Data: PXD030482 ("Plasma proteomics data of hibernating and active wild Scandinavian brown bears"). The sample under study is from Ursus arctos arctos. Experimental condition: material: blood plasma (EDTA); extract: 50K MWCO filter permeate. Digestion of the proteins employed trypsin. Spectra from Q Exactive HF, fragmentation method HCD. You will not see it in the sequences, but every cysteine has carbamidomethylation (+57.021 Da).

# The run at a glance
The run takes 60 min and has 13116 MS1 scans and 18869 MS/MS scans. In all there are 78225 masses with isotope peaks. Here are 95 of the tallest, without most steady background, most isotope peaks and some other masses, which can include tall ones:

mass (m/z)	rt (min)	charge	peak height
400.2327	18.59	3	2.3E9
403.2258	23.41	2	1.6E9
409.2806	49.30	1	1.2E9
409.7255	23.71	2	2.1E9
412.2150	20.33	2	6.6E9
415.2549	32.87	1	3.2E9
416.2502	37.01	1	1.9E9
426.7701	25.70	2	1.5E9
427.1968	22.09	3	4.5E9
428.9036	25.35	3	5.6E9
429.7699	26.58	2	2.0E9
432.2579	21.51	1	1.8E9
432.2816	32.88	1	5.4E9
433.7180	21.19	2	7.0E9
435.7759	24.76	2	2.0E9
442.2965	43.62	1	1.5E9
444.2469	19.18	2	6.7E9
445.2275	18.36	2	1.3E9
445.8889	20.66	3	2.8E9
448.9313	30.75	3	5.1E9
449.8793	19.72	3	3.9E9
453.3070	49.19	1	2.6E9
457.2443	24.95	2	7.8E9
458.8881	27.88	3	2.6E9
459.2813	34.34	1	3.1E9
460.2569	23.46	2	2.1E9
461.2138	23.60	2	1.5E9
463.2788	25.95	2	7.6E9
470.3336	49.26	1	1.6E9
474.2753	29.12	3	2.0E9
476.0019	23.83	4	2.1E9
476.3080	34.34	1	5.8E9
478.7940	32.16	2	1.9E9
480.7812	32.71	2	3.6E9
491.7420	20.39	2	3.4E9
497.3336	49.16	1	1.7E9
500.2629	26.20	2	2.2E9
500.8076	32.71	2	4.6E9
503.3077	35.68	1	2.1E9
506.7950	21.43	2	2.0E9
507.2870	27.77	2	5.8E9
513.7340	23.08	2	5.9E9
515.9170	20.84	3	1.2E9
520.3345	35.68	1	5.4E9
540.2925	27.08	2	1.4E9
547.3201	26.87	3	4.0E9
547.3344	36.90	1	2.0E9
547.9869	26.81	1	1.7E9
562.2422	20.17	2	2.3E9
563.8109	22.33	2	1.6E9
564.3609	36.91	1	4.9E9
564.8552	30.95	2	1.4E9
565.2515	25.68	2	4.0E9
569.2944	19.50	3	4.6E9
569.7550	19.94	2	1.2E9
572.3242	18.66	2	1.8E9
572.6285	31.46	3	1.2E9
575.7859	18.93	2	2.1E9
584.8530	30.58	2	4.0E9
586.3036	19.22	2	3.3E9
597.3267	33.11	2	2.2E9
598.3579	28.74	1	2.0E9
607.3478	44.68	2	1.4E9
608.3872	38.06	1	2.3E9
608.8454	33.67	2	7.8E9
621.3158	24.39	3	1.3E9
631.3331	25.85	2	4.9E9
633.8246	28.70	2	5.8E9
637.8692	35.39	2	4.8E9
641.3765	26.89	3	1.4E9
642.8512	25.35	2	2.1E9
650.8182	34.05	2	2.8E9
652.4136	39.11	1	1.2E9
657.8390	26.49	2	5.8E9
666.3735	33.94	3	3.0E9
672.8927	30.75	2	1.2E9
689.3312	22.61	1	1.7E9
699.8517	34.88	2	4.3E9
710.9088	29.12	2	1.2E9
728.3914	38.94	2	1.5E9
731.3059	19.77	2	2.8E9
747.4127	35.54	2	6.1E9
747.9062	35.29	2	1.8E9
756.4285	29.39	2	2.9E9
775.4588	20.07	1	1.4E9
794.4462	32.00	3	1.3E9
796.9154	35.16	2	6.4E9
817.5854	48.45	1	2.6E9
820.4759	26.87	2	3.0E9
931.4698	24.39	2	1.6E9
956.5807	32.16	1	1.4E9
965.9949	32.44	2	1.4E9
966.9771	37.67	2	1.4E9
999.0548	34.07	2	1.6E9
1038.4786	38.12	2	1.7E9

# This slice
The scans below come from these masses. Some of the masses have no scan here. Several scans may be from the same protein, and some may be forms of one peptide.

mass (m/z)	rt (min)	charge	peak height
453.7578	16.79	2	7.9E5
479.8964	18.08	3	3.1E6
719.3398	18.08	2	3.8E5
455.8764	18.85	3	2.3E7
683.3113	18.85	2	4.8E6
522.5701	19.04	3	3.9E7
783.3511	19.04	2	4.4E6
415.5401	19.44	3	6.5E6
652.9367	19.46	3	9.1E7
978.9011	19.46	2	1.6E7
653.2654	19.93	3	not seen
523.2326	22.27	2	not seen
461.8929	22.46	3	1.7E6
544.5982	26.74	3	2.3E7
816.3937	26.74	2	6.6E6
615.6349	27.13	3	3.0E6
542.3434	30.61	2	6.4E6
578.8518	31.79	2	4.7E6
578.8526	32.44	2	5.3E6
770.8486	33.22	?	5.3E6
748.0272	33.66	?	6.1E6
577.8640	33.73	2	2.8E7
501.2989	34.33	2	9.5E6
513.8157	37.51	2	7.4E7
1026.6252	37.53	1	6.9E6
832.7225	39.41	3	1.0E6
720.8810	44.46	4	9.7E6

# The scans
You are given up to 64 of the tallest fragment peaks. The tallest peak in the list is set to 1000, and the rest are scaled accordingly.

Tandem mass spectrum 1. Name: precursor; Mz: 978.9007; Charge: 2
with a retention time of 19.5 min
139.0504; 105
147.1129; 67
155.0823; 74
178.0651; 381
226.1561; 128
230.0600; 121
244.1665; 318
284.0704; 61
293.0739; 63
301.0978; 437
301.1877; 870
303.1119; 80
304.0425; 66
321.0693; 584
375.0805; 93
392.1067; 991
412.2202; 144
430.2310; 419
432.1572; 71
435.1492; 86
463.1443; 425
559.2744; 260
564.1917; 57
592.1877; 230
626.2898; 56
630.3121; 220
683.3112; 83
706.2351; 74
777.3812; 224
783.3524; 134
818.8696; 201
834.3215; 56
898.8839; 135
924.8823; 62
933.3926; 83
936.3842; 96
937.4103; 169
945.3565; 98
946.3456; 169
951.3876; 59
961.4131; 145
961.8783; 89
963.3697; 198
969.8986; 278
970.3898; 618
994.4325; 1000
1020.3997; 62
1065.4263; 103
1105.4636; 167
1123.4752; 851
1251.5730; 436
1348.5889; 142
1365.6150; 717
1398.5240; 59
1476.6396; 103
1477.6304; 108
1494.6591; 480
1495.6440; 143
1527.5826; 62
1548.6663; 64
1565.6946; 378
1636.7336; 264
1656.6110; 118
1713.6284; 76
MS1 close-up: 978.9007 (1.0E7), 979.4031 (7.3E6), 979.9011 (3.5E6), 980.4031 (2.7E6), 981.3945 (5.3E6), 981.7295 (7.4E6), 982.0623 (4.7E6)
Best hit: CCAAENKEGCFAEEGPK
Match confidence: 0.99
Next best: n/a
Peaks accounted for: 147.1129 = y1, 155.0823 = int GP, 226.1561 = y2-H2O, 244.1665 = y2, 293.0739 = a2, 301.1877 = y3, 303.1119 = int CAA, 321.0693 = b2, 392.1067 = b3, 412.2202 = y4-H2O, 430.2310 = y4, 432.1572 = int CAAE, 435.1492 = a4, 463.1443 = b4, 559.2744 = y5, 564.1917 = a5, 592.1877 = b5, 626.2898 = y11++, 630.3121 = y6, 683.3112 = y12++, 706.2351 = b6, 777.3812 = y7, 783.3524 = y14++, 818.8696 = y15++, 834.3215 = b7, 898.8839 = y16++, 937.4103 = y8, 945.3565 = b8-H2O, 946.3456 = b8-NH3, 963.3697 = b8, 969.8986 = precursor-H2O++, 970.3898 = precursor-NH3++, 994.4325 = y9, 1020.3997 = b9, 1105.4636 = y10-H2O, 1123.4752 = y10, 1251.5730 = y11, 1348.5889 = y12-NH3, 1365.6150 = y12, 1398.5240 = b12, 1476.6396 = y13-H2O, 1477.6304 = y13-NH3, 1494.6591 = y13, 1527.5826 = b13, 1548.6663 = y14-NH3, 1565.6946 = y14, 1636.7336 = y15, 1656.6110 = b14, 1713.6284 = b15

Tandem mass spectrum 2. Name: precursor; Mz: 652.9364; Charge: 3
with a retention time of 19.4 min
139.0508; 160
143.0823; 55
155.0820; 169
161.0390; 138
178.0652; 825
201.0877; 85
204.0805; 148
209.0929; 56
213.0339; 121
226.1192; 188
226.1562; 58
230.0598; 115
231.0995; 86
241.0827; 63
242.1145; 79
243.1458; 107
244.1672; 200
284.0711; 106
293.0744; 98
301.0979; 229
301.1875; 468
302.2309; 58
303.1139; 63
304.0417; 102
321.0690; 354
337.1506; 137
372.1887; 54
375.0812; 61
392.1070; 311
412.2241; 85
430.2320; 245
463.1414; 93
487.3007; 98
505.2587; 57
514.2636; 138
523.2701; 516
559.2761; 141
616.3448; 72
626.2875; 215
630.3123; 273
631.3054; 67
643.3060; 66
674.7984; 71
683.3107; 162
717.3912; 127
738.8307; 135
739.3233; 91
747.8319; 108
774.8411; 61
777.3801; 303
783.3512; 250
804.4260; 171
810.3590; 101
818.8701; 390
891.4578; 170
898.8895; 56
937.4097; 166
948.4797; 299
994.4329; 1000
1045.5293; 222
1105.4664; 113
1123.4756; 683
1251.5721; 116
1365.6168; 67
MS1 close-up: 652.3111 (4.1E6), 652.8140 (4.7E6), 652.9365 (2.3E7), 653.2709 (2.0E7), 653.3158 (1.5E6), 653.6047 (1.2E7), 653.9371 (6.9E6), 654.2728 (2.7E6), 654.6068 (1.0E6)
Same neutral mass as scan 1, in a different charge state and at about the same time. Recurring here: scan 1's y10, y11, y11++, y12, y12++, y14++, y15++ and y16++.
Best hit: CCAAENKEGCFAEEGPK
Match confidence: 0.99
Next best: n/a
Peaks accounted for: 143.0823 = int AA, 155.0820 = int GP, 201.0877 = int AE, 226.1562 = y2-H2O, 243.1458 = int NK, 244.1672 = y2, 293.0744 = a2, 301.1875 = y3, 303.1139 = int CAA, 321.0690 = b2, 372.1887 = int ENK, 392.1070 = b3, 412.2241 = y4-H2O, 430.2320 = y4, 463.1414 = b4, 559.2761 = y5, 626.2875 = y11++, 630.3123 = y6, 674.7984 = y12-NH3++, 683.3107 = y12++, 738.8307 = y13-H2O++, 739.3233 = y13-NH3++, 747.8319 = y13++, 774.8411 = y14-NH3++, 777.3801 = y7, 783.3512 = y14++, 810.3590 = y15-NH3++, 818.8701 = y15++, 898.8895 = y16++, 937.4097 = y8, 994.4329 = y9, 1105.4664 = y10-H2O, 1123.4756 = y10, 1251.5721 = y11, 1365.6168 = y12

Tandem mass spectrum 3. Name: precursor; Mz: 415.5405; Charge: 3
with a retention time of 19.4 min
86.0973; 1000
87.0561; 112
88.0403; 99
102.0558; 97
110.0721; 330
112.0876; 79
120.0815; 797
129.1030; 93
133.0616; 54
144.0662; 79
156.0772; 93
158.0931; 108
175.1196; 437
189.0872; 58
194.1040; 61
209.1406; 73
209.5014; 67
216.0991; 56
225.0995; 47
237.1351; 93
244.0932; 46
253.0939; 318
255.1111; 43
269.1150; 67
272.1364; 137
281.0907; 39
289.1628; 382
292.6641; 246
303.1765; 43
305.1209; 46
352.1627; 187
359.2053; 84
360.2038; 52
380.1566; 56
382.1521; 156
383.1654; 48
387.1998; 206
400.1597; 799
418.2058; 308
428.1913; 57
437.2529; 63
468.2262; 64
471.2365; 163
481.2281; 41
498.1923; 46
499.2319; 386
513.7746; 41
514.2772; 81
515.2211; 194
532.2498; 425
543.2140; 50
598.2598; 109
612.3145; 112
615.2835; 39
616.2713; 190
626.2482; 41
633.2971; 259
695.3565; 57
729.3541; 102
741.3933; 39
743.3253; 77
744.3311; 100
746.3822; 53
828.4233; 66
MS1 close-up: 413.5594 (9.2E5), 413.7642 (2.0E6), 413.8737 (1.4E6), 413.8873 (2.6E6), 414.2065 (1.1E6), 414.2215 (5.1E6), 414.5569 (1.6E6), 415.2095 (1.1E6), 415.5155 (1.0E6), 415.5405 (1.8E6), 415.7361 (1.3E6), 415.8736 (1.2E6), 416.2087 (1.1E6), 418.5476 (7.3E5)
Best hit: FDHVITNENR
Match confidence: 0.99
Next best: n/a
Peaks accounted for: 86.0973 = Imm-L/I, 87.0561 = Imm-N, 88.0403 = Imm-D, 102.0558 = Imm-E, 110.0721 = Imm-H, 112.0876 = Imm-R-NH3, 120.0815 = Imm-F, 158.0931 = y1-NH3, 175.1196 = y1, 209.1406 = int HV-CO, 216.0991 = int TN, 225.0995 = int DH-CO, 237.1351 = int HV, 244.0932 = int NE, 253.0939 = int DH, 272.1364 = y2-NH3, 289.1628 = y2, 352.1627 = int DHV, 382.1521 = b3-H2O, 400.1597 = b3, 418.2058 = y3, 471.2365 = a4, 499.2319 = b4, 515.2211 = y4-NH3, 532.2498 = y4, 612.3145 = b5, 615.2835 = y5-H2O, 616.2713 = y5-NH3, 633.2971 = y5, 695.3565 = b6-H2O, 729.3541 = y6-NH3, 746.3822 = y6, 828.4233 = y7-NH3

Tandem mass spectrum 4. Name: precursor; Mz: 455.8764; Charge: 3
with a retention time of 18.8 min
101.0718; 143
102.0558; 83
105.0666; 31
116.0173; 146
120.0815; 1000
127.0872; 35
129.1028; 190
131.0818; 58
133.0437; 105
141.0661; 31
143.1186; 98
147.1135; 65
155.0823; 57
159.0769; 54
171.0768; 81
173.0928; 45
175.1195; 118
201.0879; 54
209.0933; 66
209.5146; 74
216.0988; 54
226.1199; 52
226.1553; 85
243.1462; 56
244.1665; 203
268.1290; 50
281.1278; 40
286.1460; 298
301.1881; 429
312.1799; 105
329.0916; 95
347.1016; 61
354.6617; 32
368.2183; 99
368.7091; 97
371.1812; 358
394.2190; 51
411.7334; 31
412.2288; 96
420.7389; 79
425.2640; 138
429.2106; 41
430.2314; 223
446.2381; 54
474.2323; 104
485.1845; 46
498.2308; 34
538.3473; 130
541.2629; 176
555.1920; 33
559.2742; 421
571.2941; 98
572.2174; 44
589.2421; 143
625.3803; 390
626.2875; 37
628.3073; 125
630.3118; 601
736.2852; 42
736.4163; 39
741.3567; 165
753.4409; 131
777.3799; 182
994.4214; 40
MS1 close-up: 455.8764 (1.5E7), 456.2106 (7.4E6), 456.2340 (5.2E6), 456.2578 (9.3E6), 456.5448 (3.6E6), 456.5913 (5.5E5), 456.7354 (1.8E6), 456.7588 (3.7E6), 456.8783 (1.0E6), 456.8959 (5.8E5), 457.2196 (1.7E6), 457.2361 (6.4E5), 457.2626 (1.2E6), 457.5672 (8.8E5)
Compared with scan 1, the neutral mass is about 591.18 Da lighter. The peaks in common include scan 1's y1, y2, y3, y4, y5, y6, y7 and y11++. Shifted by that mass: that scan's b7 to 243.1462 (b2 here), b9 to 429.2106 (b4 here).
Best hit: NKEGCFAEEGPK
Match confidence: 0.99
Next best: n/a
Peaks accounted for: 102.0558 = Imm-E, 120.0815 = Imm-F, 127.0872 = int GP-CO, 129.1028 = y1-H2O, 133.0437 = Imm-C(cam), 147.1135 = y1, 155.0823 = int GP, 173.0928 = int AE-CO, 201.0879 = int AE, 226.1199 = b2-NH3, 226.1553 = y2-H2O, 243.1462 = b2, 244.1665 = y2, 301.1881 = y3, 329.0916 = int EGC-H2O, 347.1016 = int EGC, 429.2106 = b4, 430.2314 = y4, 541.2629 = y5-H2O, 559.2742 = y5, 572.2174 = b5-NH3, 589.2421 = b5, 626.2875 = y11++, 630.3118 = y6, 777.3799 = y7

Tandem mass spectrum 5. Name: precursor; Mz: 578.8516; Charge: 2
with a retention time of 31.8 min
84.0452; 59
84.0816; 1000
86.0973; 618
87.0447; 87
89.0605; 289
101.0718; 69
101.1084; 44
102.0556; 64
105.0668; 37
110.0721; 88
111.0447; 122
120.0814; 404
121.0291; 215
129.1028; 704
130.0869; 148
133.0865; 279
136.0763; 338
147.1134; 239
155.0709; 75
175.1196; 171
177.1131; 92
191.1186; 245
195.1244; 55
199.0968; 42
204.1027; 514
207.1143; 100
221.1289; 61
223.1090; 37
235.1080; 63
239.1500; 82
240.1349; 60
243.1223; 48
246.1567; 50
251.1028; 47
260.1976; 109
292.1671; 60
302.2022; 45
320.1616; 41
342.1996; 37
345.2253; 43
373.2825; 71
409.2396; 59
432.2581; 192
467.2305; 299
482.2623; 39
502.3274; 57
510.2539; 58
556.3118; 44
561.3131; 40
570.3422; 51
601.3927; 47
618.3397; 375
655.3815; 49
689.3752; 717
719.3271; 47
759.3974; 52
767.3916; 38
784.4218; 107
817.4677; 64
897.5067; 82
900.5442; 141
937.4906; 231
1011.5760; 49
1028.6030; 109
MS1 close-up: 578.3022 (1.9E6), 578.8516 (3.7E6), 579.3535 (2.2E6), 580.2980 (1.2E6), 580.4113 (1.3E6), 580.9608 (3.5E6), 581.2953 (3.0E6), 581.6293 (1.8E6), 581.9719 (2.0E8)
Best hit: KQS(fo)ALVELLK
Match confidence: 0.85
Next best: none of these, probability 0.15
Peaks accounted for: 84.0452 = Imm-E-H2O, 84.0816 = Imm-K-NH3, 86.0973 = Imm-L/I, 101.0718 = Imm-Q, 101.1084 = a1, 102.0556 = Imm-E, 129.1028 = y1-H2O, 130.0869 = y1-NH3, 147.1134 = y1, 239.1500 = b2-H2O, 240.1349 = b2-NH3, 260.1976 = y2, 373.2825 = y3, 502.3274 = y4, 556.3118 = b5, 570.3422 = precursor-NH3++, 601.3927 = y5, 655.3815 = b6, 767.3916 = b7-NH3, 784.4218 = b7, 897.5067 = b8, 900.5442 = y8, 1011.5760 = y9-NH3, 1028.6030 = y9

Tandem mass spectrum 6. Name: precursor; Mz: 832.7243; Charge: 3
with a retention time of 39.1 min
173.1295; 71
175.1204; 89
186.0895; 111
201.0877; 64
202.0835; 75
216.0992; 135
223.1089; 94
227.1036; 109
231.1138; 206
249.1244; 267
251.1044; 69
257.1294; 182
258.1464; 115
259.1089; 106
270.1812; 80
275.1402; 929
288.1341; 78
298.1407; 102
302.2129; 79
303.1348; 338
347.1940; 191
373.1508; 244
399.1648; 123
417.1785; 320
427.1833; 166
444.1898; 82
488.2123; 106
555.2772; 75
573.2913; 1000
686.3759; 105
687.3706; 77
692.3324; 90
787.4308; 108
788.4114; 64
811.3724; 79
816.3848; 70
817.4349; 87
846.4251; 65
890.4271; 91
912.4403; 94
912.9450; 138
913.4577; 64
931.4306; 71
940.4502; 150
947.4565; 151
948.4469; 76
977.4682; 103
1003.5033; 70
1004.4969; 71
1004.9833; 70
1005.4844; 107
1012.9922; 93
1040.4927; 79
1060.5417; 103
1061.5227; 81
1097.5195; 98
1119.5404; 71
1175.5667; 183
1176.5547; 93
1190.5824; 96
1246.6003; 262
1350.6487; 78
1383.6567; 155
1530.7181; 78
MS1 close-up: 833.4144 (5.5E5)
Best hit: (+26)-EFNAETFTFHADLCTLPEAEK
Match confidence: 0.85
Next best: none of these, probability 0.15
Peaks accounted for: 186.0895 = int NA, 201.0877 = int AE, 227.1036 = int PE, 231.1138 = int TF-H2O, 249.1244 = int TF, 258.1464 = y2-H2O, 275.1402 = a2, 298.1407 = int PEA, 303.1348 = b2, 347.1940 = y3, 399.1648 = b3-H2O, 417.1785 = b3, 427.1833 = int PEAE, 488.2123 = b4, 555.2772 = y5-H2O, 573.2913 = y5, 686.3759 = y6, 692.3324 = y12++, 787.4308 = y7, 816.3848 = y14++, 931.4306 = y16-H2O++, 940.4502 = y16++, 947.4565 = y8, 1004.9833 = y17++, 1005.4844 = y17++ 13C, 1040.4927 = y18++, 1060.5417 = y9, 1097.5195 = y19++, 1175.5667 = y10, 1246.6003 = y11, 1383.6567 = y12, 1530.7181 = y13

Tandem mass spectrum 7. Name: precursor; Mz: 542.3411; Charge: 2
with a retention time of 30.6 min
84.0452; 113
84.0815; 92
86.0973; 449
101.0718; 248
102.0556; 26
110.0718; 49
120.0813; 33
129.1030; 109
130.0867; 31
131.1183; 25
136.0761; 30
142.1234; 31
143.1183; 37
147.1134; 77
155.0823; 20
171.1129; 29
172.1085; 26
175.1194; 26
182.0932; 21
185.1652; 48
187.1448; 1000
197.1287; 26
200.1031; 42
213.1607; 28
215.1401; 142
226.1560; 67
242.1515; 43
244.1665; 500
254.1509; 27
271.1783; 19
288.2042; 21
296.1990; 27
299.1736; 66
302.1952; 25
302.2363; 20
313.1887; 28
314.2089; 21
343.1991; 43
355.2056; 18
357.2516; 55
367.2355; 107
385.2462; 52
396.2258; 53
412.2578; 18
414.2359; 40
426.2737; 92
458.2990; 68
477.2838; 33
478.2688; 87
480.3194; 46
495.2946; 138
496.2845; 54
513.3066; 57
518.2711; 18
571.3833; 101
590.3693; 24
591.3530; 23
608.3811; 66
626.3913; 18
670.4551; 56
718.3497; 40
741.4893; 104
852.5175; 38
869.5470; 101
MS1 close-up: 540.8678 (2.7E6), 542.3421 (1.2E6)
Best hit: TIQAVLTIPK
Match confidence: 0.90
Next best: n/a
Peaks accounted for: 84.0452 = Imm-Q-NH3, 84.0815 = Imm-K-NH3, 86.0973 = Imm-L/I, 101.0718 = Imm-Q, 129.1030 = y1-H2O, 130.0867 = y1-NH3, 143.1183 = int AV-CO, 147.1134 = y1, 171.1129 = int AV, 172.1085 = int QA-CO, 185.1652 = int VL-CO, 187.1448 = a2, 197.1287 = b2-H2O, 200.1031 = int QA, 213.1607 = int VL, 215.1401 = b2, 226.1560 = y2-H2O, 242.1515 = int IQ, 244.1665 = y2, 296.1990 = int VLT-H2O, 299.1736 = int QAV, 313.1887 = int IQA, 314.2089 = int VLT, 343.1991 = b3, 357.2516 = y3, 385.2462 = int AVLT, 396.2258 = b4-H2O, 412.2578 = int IQAV, 414.2359 = b4, 426.2737 = y8-H2O++, 458.2990 = y4, 495.2946 = b5-H2O, 513.3066 = b5, 571.3833 = y5, 608.3811 = b6-H2O, 626.3913 = b6, 670.4551 = y6, 741.4893 = y7, 852.5175 = y8-NH3, 869.5470 = y8

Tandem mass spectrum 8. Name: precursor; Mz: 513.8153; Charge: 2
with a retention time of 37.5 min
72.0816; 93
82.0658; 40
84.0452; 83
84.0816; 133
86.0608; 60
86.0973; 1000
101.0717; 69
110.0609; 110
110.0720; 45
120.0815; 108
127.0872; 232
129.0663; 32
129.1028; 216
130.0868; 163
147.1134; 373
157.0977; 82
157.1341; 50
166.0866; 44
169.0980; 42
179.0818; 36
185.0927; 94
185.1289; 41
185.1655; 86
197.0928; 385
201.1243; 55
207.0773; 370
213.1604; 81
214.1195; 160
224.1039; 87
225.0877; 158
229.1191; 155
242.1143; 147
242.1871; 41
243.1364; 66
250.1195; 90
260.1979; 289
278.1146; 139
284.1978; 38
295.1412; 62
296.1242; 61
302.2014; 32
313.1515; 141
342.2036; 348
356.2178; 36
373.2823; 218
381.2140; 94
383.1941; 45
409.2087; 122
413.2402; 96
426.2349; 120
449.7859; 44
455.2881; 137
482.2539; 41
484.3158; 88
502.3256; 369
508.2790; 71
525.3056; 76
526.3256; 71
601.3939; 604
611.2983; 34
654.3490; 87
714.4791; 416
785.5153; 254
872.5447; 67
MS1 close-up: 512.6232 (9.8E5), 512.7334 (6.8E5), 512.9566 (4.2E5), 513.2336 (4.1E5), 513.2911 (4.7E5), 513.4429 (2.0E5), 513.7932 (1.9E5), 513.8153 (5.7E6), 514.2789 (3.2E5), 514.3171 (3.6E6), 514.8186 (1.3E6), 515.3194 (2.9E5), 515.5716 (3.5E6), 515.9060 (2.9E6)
Relative to scan 5, the neutral mass is about 130.07 Da lighter. Shared peaks include that scan's y1, y2, y3, y4 and y5. Moved by the same mass: that scan's b5 to 426.2349 (b4 here), b6 to 525.3056 (b5 here), b7 to 654.3490 (b6 here).
Best hit: (+26)-QSALVELLK
Match confidence: 0.90
Next best: n/a
Peaks accounted for: 72.0816 = Imm-V, 84.0452 = Imm-E-H2O, 84.0816 = Imm-K-NH3, 86.0973 = Imm-L/I, 101.0717 = Imm-Q, 127.0872 = a1, 129.1028 = y1-H2O, 130.0868 = y1-NH3, 147.1134 = y1, 157.1341 = int AL-CO, 185.1289 = int AL, 185.1655 = int LV-CO, 201.1243 = int VE-CO, 213.1604 = int LV, 214.1195 = a2, 224.1039 = b2-H2O, 225.0877 = b2-NH3, 229.1191 = int VE, 242.1143 = b2, 242.1871 = y2-H2O, 243.1364 = int EL, 260.1979 = y2, 284.1978 = int ALV, 295.1412 = b3-H2O, 296.1242 = b3-NH3, 313.1515 = b3, 342.2036 = int LVE, 356.2178 = int ELL, 373.2823 = y3, 409.2087 = b4-NH3, 413.2402 = int ALVE, 426.2349 = b4, 455.2881 = int LVEL, 484.3158 = y4-H2O, 502.3256 = y4, 508.2790 = b5-NH3, 525.3056 = b5, 601.3939 = y5, 654.3490 = b6, 714.4791 = y6, 785.5153 = y7, 872.5447 = y8

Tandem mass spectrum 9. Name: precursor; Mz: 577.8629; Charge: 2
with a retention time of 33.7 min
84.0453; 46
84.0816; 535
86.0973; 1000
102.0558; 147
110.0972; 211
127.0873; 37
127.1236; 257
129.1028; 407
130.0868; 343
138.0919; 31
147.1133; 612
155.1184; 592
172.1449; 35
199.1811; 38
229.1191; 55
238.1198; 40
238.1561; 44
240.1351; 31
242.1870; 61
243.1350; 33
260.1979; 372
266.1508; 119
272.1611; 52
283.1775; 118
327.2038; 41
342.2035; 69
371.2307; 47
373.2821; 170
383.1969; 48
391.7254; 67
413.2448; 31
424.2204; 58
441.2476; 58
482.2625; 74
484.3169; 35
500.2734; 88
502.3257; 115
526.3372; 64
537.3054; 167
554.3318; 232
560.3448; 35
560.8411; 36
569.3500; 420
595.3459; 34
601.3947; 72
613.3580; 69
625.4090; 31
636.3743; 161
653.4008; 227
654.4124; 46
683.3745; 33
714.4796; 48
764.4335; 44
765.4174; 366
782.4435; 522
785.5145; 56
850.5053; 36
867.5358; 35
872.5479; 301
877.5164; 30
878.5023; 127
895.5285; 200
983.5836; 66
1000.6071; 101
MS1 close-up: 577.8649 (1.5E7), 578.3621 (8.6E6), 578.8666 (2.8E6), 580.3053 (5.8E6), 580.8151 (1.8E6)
Compared with scan 8, this peptide measures about 128.10 Da heavier. The peaks in common include that scan's y1, y2, y3, y4, y5, y6, y7 and y8. Moved by the same mass: that scan's b3 to 441.2476 (b4 here), b4 to 554.3318 (b5 here), b5 to 653.4008 (b6 here), b6 to 782.4435 (b7 here).
Best hit: (+26)-KQSALVELLK
Match confidence: 0.90
Next best: n/a
Peaks accounted for: 84.0453 = Imm-E-H2O, 84.0816 = Imm-K-NH3, 86.0973 = Imm-L/I, 102.0558 = Imm-E, 127.1236 = a1, 129.1028 = y1-H2O, 130.0868 = y1-NH3, 147.1133 = y1, 155.1184 = b1, 229.1191 = int VE, 242.1870 = y2-H2O, 243.1350 = int EL, 260.1979 = y2, 266.1508 = b2-NH3, 272.1611 = int SAL, 283.1775 = b2, 327.2038 = b6++, 342.2035 = int LVE, 371.2307 = int SALV, 373.2821 = y3, 391.7254 = b7++, 424.2204 = b4-NH3, 441.2476 = b4, 484.3169 = y4-H2O, 502.3257 = y4, 526.3372 = a5, 537.3054 = b5-NH3, 554.3318 = b5, 569.3500 = precursor-NH3++, 601.3947 = y5, 625.4090 = a6, 636.3743 = b6-NH3, 653.4008 = b6, 714.4796 = y6, 764.4335 = b7-H2O, 765.4174 = b7-NH3, 782.4435 = b7, 785.5145 = y7, 867.5358 = a8, 872.5479 = y8, 877.5164 = b8-H2O, 878.5023 = b8-NH3, 895.5285 = b8, 983.5836 = y9-NH3, 1000.6071 = y9

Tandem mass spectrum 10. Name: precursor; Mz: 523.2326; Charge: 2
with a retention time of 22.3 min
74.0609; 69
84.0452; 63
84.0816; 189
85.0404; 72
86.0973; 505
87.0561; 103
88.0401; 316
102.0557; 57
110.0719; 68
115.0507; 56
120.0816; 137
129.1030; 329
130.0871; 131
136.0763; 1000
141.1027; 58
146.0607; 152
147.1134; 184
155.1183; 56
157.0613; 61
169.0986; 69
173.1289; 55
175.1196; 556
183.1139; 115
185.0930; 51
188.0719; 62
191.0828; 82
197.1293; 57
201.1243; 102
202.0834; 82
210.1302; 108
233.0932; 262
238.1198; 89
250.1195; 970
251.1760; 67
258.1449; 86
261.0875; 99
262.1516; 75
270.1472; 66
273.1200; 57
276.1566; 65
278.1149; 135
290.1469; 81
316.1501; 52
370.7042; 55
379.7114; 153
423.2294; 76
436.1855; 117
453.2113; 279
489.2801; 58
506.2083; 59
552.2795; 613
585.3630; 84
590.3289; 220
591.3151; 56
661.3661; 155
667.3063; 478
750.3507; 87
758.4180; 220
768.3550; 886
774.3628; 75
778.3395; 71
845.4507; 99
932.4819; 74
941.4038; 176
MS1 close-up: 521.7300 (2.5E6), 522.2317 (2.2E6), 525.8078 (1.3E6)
Best hit: NYTDVYDR
Match confidence: 0.99
Next best: n/a
Peaks accounted for: 74.0609 = Imm-T, 87.0561 = a1, 88.0401 = Imm-D, 136.0763 = Imm-Y, 175.1196 = y1, 250.1195 = a2, 261.0875 = b2-NH3, 273.1200 = y2-NH3, 278.1149 = b2, 290.1469 = y2, 316.1501 = int TDV, 436.1855 = y3-NH3, 453.2113 = y3, 552.2795 = y4, 667.3063 = y5, 750.3507 = y6-H2O, 768.3550 = y6

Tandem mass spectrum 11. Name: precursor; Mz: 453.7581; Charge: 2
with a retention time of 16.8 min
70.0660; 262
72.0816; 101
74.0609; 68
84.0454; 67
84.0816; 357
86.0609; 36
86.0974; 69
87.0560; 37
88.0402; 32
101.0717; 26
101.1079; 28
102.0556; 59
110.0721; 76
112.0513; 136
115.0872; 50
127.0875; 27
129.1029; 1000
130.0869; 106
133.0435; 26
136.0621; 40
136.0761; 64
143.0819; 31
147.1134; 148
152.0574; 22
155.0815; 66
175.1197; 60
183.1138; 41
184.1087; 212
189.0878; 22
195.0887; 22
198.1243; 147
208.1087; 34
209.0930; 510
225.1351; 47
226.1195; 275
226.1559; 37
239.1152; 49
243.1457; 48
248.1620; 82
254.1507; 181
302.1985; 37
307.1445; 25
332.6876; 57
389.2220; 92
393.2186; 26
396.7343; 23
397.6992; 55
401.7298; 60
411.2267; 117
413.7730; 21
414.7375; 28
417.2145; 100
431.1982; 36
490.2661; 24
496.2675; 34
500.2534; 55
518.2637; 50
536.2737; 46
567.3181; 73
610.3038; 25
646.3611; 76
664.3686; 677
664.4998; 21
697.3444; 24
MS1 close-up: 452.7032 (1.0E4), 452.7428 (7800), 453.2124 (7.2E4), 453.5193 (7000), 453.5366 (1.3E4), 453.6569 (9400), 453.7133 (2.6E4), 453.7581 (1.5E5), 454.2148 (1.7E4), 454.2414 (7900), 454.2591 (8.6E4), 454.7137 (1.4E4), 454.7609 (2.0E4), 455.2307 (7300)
Best hit: NKPGVYTK
Match confidence: 0.95
Next best: n/a
Peaks accounted for: 70.0660 = Imm-P, 72.0816 = Imm-V, 74.0609 = Imm-T, 84.0816 = Imm-K-NH3, 87.0560 = a1, 101.1079 = Imm-K, 129.1029 = y1-H2O, 130.0869 = y1-NH3, 136.0761 = Imm-Y, 147.1134 = y1, 225.1351 = b2-H2O, 226.1195 = b2-NH3, 243.1457 = b2, 248.1620 = y2, 254.1507 = int PGV, 332.6876 = y6++, 393.2186 = y3-H2O, 396.7343 = y7++, 411.2267 = y3, 417.2145 = int PGVY, 518.2637 = int PGVYT, 567.3181 = y5, 646.3611 = y6-H2O, 664.3686 = y6

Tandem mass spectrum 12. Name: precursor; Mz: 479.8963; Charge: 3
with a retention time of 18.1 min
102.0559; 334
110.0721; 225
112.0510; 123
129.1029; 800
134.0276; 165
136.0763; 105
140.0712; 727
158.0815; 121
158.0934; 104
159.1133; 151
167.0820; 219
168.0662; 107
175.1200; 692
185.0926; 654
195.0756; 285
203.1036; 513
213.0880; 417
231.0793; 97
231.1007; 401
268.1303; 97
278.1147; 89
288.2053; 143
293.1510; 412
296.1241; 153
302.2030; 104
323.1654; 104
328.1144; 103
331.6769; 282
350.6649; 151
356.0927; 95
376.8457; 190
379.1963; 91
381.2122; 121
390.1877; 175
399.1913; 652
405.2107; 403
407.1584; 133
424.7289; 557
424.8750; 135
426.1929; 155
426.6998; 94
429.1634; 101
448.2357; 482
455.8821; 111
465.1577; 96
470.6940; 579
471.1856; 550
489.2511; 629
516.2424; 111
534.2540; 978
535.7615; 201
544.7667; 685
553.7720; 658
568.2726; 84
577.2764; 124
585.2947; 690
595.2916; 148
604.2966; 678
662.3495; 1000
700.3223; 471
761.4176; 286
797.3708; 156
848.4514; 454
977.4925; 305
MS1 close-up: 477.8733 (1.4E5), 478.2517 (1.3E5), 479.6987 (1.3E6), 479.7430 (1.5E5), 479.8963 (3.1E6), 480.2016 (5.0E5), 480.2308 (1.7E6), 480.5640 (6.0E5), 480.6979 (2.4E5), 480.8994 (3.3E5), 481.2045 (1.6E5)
Best hit: ETTEESVKETER
Match confidence: 0.99
Next best: n/a
Peaks accounted for: 102.0559 = a1, 158.0934 = y1-NH3, 175.1200 = y1, 203.1036 = a2, 213.0880 = b2-H2O, 231.1007 = b2, 323.1654 = y5-NH3++, 331.6769 = y5++, 381.2122 = y6++, 405.2107 = y3, 424.7289 = y7++, 489.2511 = y8++, 516.2424 = y4-H2O, 534.2540 = y4, 544.7667 = y9-H2O++, 553.7720 = y9++, 595.2916 = y10-H2O++, 604.2966 = y10++, 662.3495 = y5, 761.4176 = y6, 848.4514 = y7, 977.4925 = y8
Apparently also in the isolation window: CPDHCLR [z=2] - 288.2053 = y2, 448.2357 = y3, 585.2947 = y4, 700.3223 = y5, 797.3708 = y6

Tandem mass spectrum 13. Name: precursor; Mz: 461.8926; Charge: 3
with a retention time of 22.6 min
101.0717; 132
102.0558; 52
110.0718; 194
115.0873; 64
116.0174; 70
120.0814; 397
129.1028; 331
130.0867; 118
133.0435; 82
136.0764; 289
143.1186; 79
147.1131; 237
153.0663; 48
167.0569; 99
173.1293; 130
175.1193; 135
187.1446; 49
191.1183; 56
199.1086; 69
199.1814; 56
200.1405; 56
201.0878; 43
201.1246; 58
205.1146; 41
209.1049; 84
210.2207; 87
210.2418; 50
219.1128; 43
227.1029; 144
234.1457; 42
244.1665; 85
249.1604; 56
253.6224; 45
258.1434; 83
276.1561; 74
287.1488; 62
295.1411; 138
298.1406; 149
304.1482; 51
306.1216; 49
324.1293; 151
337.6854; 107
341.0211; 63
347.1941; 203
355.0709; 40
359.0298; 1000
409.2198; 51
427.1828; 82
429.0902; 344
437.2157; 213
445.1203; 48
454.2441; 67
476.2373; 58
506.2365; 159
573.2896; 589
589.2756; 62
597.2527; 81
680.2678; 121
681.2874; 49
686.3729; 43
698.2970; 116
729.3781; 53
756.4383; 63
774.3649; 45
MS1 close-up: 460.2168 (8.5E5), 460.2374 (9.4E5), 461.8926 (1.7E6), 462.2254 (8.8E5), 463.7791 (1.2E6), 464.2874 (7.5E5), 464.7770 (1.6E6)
Relative to scan 6, this peptide measures about 1112.50 Da lighter. Recurring here: that scan's y3, y5 and y6.
Best hit: HADLCTLPEAEK
Match confidence: 0.99
Next best: n/a
Peaks accounted for: 102.0558 = Imm-E, 110.0718 = Imm-H, 129.1028 = y1-H2O, 130.0867 = y1-NH3, 133.0435 = Imm-C(cam), 147.1131 = y1, 209.1049 = b2, 219.1128 = b4++, 258.1434 = y2-H2O, 276.1561 = y2, 287.1488 = y5++, 298.1406 = int PEA, 306.1216 = b3-H2O, 324.1293 = b3, 347.1941 = y3, 409.2198 = a4, 427.1828 = int PEAE, 437.2157 = b4, 476.2373 = y4, 573.2896 = y5, 597.2527 = b5, 686.3729 = y6, 698.2970 = b6

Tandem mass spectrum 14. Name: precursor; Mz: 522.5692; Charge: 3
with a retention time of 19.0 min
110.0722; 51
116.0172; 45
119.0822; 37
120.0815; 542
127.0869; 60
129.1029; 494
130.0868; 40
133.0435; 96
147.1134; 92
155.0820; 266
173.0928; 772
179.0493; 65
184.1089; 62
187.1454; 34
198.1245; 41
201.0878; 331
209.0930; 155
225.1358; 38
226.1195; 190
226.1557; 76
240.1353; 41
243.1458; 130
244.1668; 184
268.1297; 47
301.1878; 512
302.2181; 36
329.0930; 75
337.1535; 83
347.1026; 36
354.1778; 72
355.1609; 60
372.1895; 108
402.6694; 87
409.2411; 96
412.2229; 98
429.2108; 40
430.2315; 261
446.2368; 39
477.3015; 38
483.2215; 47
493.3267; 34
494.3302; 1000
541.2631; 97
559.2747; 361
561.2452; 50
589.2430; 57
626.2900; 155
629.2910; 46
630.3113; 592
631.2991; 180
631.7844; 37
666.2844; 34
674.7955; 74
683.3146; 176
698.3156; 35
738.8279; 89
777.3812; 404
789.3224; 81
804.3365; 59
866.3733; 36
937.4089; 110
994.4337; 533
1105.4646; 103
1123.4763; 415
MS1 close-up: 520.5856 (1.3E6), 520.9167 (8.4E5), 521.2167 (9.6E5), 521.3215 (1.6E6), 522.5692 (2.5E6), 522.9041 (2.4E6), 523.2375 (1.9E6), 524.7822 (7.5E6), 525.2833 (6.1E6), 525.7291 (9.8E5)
Against scan 4, this peptide measures about 200.08 Da heavier. Recurring here: that scan's y1, y2, y3, y4, y5, y6, y7 and y11++. Moved by the same mass: that scan's b4 to 629.2910 (b6 here), b5 to 789.3224 (b7 here).
Best hit: AENKEGCFAEEGPK
Match confidence: 0.99
Next best: n/a
Peaks accounted for: 120.0815 = Imm-F, 127.0869 = int GP-CO, 129.1029 = y1-H2O, 130.0868 = y1-NH3, 133.0435 = Imm-C(cam), 147.1134 = y1, 155.0820 = int GP, 173.0928 = a2, 201.0878 = b2, 226.1557 = y2-H2O, 243.1458 = int NK, 244.1668 = y2, 301.1878 = y3, 329.0930 = int EGC-H2O, 347.1026 = int EGC, 354.1778 = int ENK-H2O, 372.1895 = int ENK, 412.2229 = y4-H2O, 429.2108 = int NKEG, 430.2315 = y4, 541.2631 = y5-H2O, 559.2747 = y5, 626.2900 = y11++, 629.2910 = b6, 630.3113 = y6, 674.7955 = y12-NH3++, 683.3146 = y12++, 738.8279 = y13-H2O++, 777.3812 = y7, 789.3224 = b7, 937.4089 = y8, 994.4337 = y9, 1105.4646 = y10-H2O, 1123.4763 = y10

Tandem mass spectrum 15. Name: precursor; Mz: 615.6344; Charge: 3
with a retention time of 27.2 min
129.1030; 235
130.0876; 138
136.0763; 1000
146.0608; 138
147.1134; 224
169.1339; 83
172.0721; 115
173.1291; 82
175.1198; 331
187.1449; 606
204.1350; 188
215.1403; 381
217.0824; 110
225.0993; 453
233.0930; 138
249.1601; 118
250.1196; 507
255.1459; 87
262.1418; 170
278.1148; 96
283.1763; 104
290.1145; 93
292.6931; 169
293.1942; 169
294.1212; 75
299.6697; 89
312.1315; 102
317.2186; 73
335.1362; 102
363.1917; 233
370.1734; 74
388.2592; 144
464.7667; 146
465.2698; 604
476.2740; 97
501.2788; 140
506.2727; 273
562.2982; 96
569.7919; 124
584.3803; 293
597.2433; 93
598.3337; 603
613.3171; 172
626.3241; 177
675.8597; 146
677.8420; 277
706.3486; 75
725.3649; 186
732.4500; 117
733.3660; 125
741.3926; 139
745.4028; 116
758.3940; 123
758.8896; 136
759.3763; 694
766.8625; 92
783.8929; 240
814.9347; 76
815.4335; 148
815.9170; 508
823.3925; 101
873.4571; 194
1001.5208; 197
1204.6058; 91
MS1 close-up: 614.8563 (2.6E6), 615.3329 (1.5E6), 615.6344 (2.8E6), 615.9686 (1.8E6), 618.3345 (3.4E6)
Best hit: NYTDVYDRNNLLTDK via the M+1 peak
Match confidence: 0.99
Next best: n/a
Peaks accounted for: 129.1030 = y1-H2O, 130.0876 = y1-NH3, 136.0763 = Imm-Y, 147.1134 = y1, 250.1196 = a2, 262.1418 = y2, 278.1148 = b2, 363.1917 = y3, 476.2740 = y4, 626.3241 = y10++, 675.8597 = y11++, 733.3660 = y12++, 783.8929 = y13++

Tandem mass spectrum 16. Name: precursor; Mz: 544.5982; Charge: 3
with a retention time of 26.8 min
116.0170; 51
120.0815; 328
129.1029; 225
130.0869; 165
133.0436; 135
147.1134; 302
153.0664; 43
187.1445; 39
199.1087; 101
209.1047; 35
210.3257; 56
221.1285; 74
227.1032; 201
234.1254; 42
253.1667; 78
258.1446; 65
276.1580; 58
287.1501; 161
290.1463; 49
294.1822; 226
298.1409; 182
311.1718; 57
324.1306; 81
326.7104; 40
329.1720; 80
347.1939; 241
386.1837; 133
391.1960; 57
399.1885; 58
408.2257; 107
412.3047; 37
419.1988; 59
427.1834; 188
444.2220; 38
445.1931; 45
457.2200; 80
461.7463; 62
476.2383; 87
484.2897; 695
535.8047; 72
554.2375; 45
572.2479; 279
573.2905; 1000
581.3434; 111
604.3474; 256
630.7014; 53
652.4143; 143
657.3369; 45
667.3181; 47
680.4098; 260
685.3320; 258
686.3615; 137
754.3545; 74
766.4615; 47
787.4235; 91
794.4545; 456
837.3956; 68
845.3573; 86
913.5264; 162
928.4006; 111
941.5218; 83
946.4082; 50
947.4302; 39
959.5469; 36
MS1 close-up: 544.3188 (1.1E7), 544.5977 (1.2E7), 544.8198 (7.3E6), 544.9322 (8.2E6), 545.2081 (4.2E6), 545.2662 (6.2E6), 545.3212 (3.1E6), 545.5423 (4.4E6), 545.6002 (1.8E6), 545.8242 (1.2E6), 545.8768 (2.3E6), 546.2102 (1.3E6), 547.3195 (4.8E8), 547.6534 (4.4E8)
Compared with scan 13, this peptide measures about 248.12 Da heavier. The peaks in common include that scan's y1, y2, y3, y4, y5 and y5++. Shifted by that mass: that scan's b2 to 457.2200 (b4 here), b3 to 572.2479 (b5 here), b4 to 685.3320 (b6 here), b5 to 845.3573 (b7 here), b6 to 946.4082 (b8 here).
Best hit: TFHADLCTLPEAEK
Match confidence: 0.99
Next best: n/a
Peaks accounted for: 120.0815 = Imm-F, 129.1029 = y1-H2O, 130.0869 = y1-NH3, 133.0436 = Imm-C(cam), 147.1134 = y1, 199.1087 = int PE-CO, 209.1047 = int HA, 221.1285 = a2, 227.1032 = int PE, 258.1446 = y2-H2O, 276.1580 = y2, 287.1501 = y5++, 298.1409 = int PEA, 324.1306 = int HAD, 347.1939 = y3, 386.1837 = b3, 427.1834 = int PEAE, 457.2200 = b4, 476.2383 = y4, 554.2375 = b5-H2O, 572.2479 = b5, 573.2905 = y5, 657.3369 = a6, 667.3181 = b6-H2O, 685.3320 = b6, 787.4235 = y7, 845.3573 = b7, 928.4006 = b8-H2O, 946.4082 = b8

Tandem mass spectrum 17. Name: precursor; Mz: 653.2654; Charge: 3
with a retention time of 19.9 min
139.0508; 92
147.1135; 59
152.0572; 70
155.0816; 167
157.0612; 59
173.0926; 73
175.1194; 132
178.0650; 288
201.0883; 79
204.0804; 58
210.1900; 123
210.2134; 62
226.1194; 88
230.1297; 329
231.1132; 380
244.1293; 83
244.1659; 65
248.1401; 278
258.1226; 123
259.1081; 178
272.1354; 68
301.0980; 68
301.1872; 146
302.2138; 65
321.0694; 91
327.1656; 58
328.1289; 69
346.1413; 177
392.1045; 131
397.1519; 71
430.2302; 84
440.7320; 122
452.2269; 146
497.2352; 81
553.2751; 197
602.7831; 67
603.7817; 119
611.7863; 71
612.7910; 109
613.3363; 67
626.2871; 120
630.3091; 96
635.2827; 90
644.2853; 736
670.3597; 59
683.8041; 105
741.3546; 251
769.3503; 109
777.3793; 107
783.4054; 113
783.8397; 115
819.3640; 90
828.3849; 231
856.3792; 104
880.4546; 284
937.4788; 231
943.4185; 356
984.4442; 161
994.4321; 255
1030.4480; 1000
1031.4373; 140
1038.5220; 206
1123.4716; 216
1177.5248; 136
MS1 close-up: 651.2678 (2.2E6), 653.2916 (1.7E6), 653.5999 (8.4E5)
Relative to scan 2, this peptide measures about 0.99 Da heavier. The peaks in common include scan 2's y2, y3, y4, y6, y7, y9, y10 and y11++. Shifted by that mass, divided by the ion's charge: that scan's y12++ to 683.8041, y14++ to 783.8397, y15++ to 819.3640.
Best hit: CCAAEN(deam)KEGCFAEEGPK
Match confidence: 0.98
Next best: n/a
Peaks accounted for: 147.1135 = y1, 244.1659 = y2, 301.1872 = y3, 321.0694 = b2, 392.1045 = b3, 430.2302 = y4, 626.2871 = y11++, 630.3091 = y6, 683.8041 = y12++, 777.3793 = y7, 783.8397 = y14++, 819.3640 = y15++, 994.4321 = y9, 1123.4716 = y10

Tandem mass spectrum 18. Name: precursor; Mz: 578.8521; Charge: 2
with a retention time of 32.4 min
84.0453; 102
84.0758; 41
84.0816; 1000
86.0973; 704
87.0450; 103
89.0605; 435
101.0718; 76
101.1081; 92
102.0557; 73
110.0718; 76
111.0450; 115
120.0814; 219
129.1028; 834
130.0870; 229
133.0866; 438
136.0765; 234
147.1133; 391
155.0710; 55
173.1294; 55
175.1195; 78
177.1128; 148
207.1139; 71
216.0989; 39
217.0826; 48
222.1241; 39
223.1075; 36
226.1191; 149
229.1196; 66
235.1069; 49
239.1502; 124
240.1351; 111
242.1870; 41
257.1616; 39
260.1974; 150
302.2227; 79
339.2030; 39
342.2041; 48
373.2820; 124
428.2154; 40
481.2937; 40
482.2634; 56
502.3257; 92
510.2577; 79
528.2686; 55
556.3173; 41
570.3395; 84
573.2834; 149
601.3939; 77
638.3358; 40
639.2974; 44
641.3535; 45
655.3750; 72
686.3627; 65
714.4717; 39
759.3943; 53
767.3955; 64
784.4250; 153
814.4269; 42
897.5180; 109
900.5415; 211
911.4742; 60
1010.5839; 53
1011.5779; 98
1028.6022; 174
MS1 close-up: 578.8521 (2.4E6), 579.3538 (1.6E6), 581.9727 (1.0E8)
Same precursor as scan 5. The peaks in common include scan 5's b7, y1, y2, y3, y4, y5, y8 and y9.
Best hit: KQS(fo)ALVELLK
Match confidence: 0.85
Next best: none of these, probability 0.15
Peaks accounted for: 84.0453 = Imm-E-H2O, 84.0816 = Imm-K-NH3, 86.0973 = Imm-L/I, 101.0718 = Imm-Q, 101.1081 = a1, 102.0557 = Imm-E, 129.1028 = y1-H2O, 130.0870 = y1-NH3, 147.1133 = y1, 239.1502 = b2-H2O, 240.1351 = b2-NH3, 242.1870 = y2-H2O, 257.1616 = b2, 260.1974 = y2, 342.2041 = int LVE, 373.2820 = y3, 428.2154 = int QS(fo)AL, 502.3257 = y4, 570.3395 = precursor-NH3++, 601.3939 = y5, 655.3750 = b6, 714.4717 = y6, 767.3955 = b7-NH3, 784.4250 = b7, 900.5415 = y8, 1010.5839 = b9, 1011.5779 = y9-NH3, 1028.6022 = y9

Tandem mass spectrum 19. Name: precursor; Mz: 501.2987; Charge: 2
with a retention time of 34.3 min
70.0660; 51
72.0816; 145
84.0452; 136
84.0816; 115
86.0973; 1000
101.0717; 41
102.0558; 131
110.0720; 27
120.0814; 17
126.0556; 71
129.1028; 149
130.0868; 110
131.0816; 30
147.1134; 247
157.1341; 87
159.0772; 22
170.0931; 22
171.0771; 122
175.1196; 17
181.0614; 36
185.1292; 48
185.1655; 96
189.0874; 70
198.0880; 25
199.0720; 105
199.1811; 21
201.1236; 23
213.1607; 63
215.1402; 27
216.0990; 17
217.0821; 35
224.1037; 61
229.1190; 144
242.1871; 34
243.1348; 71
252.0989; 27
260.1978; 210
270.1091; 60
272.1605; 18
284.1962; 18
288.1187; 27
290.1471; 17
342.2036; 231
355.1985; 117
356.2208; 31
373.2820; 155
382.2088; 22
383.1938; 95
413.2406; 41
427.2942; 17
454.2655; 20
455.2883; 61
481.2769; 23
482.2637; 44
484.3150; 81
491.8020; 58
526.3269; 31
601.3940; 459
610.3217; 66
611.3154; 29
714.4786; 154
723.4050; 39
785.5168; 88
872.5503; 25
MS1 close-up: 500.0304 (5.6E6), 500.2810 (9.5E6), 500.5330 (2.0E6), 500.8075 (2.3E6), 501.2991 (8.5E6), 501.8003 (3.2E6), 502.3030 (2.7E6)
Compared with scan 8, this peptide measures about 25.03 Da lighter. Shared peaks include scan 8's y1, y2, y3, y5, y6, y7 and y8. Shifted by that mass: scan 8's b2 to 217.0821, b3 to 288.1187.
Best hit: Q(deam)SALVELLK
Match confidence: 0.60
Next best: QSALVELLK via the M+1 peak, probability 0.40
Peaks accounted for, taking the likeliest candidate: 72.0816 = Imm-V, 84.0452 = Imm-E-H2O, 84.0816 = Imm-K-NH3, 86.0973 = Imm-L/I, 102.0558 = a1, 129.1028 = y1-H2O, 130.0868 = y1-NH3, 131.0816 = int SA-CO, 147.1134 = y1, 157.1341 = int AL-CO, 159.0772 = int SA, 185.1292 = int AL, 185.1655 = int LV-CO, 189.0874 = a2, 199.0720 = b2-H2O, 201.1236 = int VE-CO, 213.1607 = int LV, 215.1402 = int EL-CO, 217.0821 = b2, 229.1190 = int VE, 242.1871 = y2-H2O, 243.1348 = int EL, 260.1978 = y2, 270.1091 = b3-H2O, 272.1605 = int SAL, 284.1962 = int ALV, 288.1187 = b3, 342.2036 = int LVE, 356.2208 = int ELL, 373.2820 = y3, 383.1938 = b4-H2O, 413.2406 = int ALVE, 455.2883 = int LVEL, 482.2637 = b5-H2O, 484.3150 = y4-H2O, 601.3940 = y5, 714.4786 = y6, 785.5168 = y7, 872.5503 = y8

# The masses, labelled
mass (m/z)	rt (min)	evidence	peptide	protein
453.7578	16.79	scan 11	NKPGVYTK	Trypsin (P00761) of Sus scrofa, a contaminant
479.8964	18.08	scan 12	ETTEESVKETER	GDA
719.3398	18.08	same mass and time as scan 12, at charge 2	ETTEESVKETER	GDA
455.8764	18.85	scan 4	NKEGCFAEEGPK	ALB
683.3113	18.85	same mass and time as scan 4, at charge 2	NKEGCFAEEGPK	ALB
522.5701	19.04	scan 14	AENKEGCFAEEGPK	ALB
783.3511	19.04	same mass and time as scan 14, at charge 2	AENKEGCFAEEGPK	ALB
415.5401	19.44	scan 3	FDHVITNENR	Uncharacterized protein LOC103666572 (A0A384CEH5)
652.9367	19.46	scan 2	CCAAENKEGCFAEEGPK	ALB
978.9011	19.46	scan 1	CCAAENKEGCFAEEGPK	ALB
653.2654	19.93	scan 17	CCAAEN(deam)KEGCFAEEGPK	ALB
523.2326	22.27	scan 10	NYTDVYDR	GDA
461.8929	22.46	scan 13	HADLCTLPEAEK	ALB
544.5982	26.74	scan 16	TFHADLCTLPEAEK	ALB
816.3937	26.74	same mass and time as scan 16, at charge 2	TFHADLCTLPEAEK	ALB
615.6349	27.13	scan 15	NYTDVYDRNNLLTDK via the M+1 peak	GDA
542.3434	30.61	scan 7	TIQAVLTIPK	SERPINF1
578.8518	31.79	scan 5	KQS(fo)ALVELLK	ALB
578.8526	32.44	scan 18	KQS(fo)ALVELLK	ALB
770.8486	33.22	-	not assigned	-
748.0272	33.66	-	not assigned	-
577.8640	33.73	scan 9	(+26)-KQSALVELLK	ALB
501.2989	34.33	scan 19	Q(deam)SALVELLK (uncertain)	ALB
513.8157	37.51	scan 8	(+26)-QSALVELLK	ALB
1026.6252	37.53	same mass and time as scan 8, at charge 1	(+26)-QSALVELLK	ALB
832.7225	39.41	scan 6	(+26)-EFNAETFTFHADLCTLPEAEK	ALB
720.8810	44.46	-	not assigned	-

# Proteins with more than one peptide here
- Scans 1, 2, 4, 5, 6, 8, 9, 13, 14, 16, 17, 18 and 19: 8 peptides of Albumin (ALB, A0A384C9B0, Ursus maritimus). These scans cover residues 525-545, 549-558 and 582-598 of its 608 residues.
- Scans 10, 12 and 15: 3 peptides of Guanine deaminase (GDA, A0A384C2W3, Ursus maritimus). These scans cover residues 182-193 and 260-274 of its 454 residues.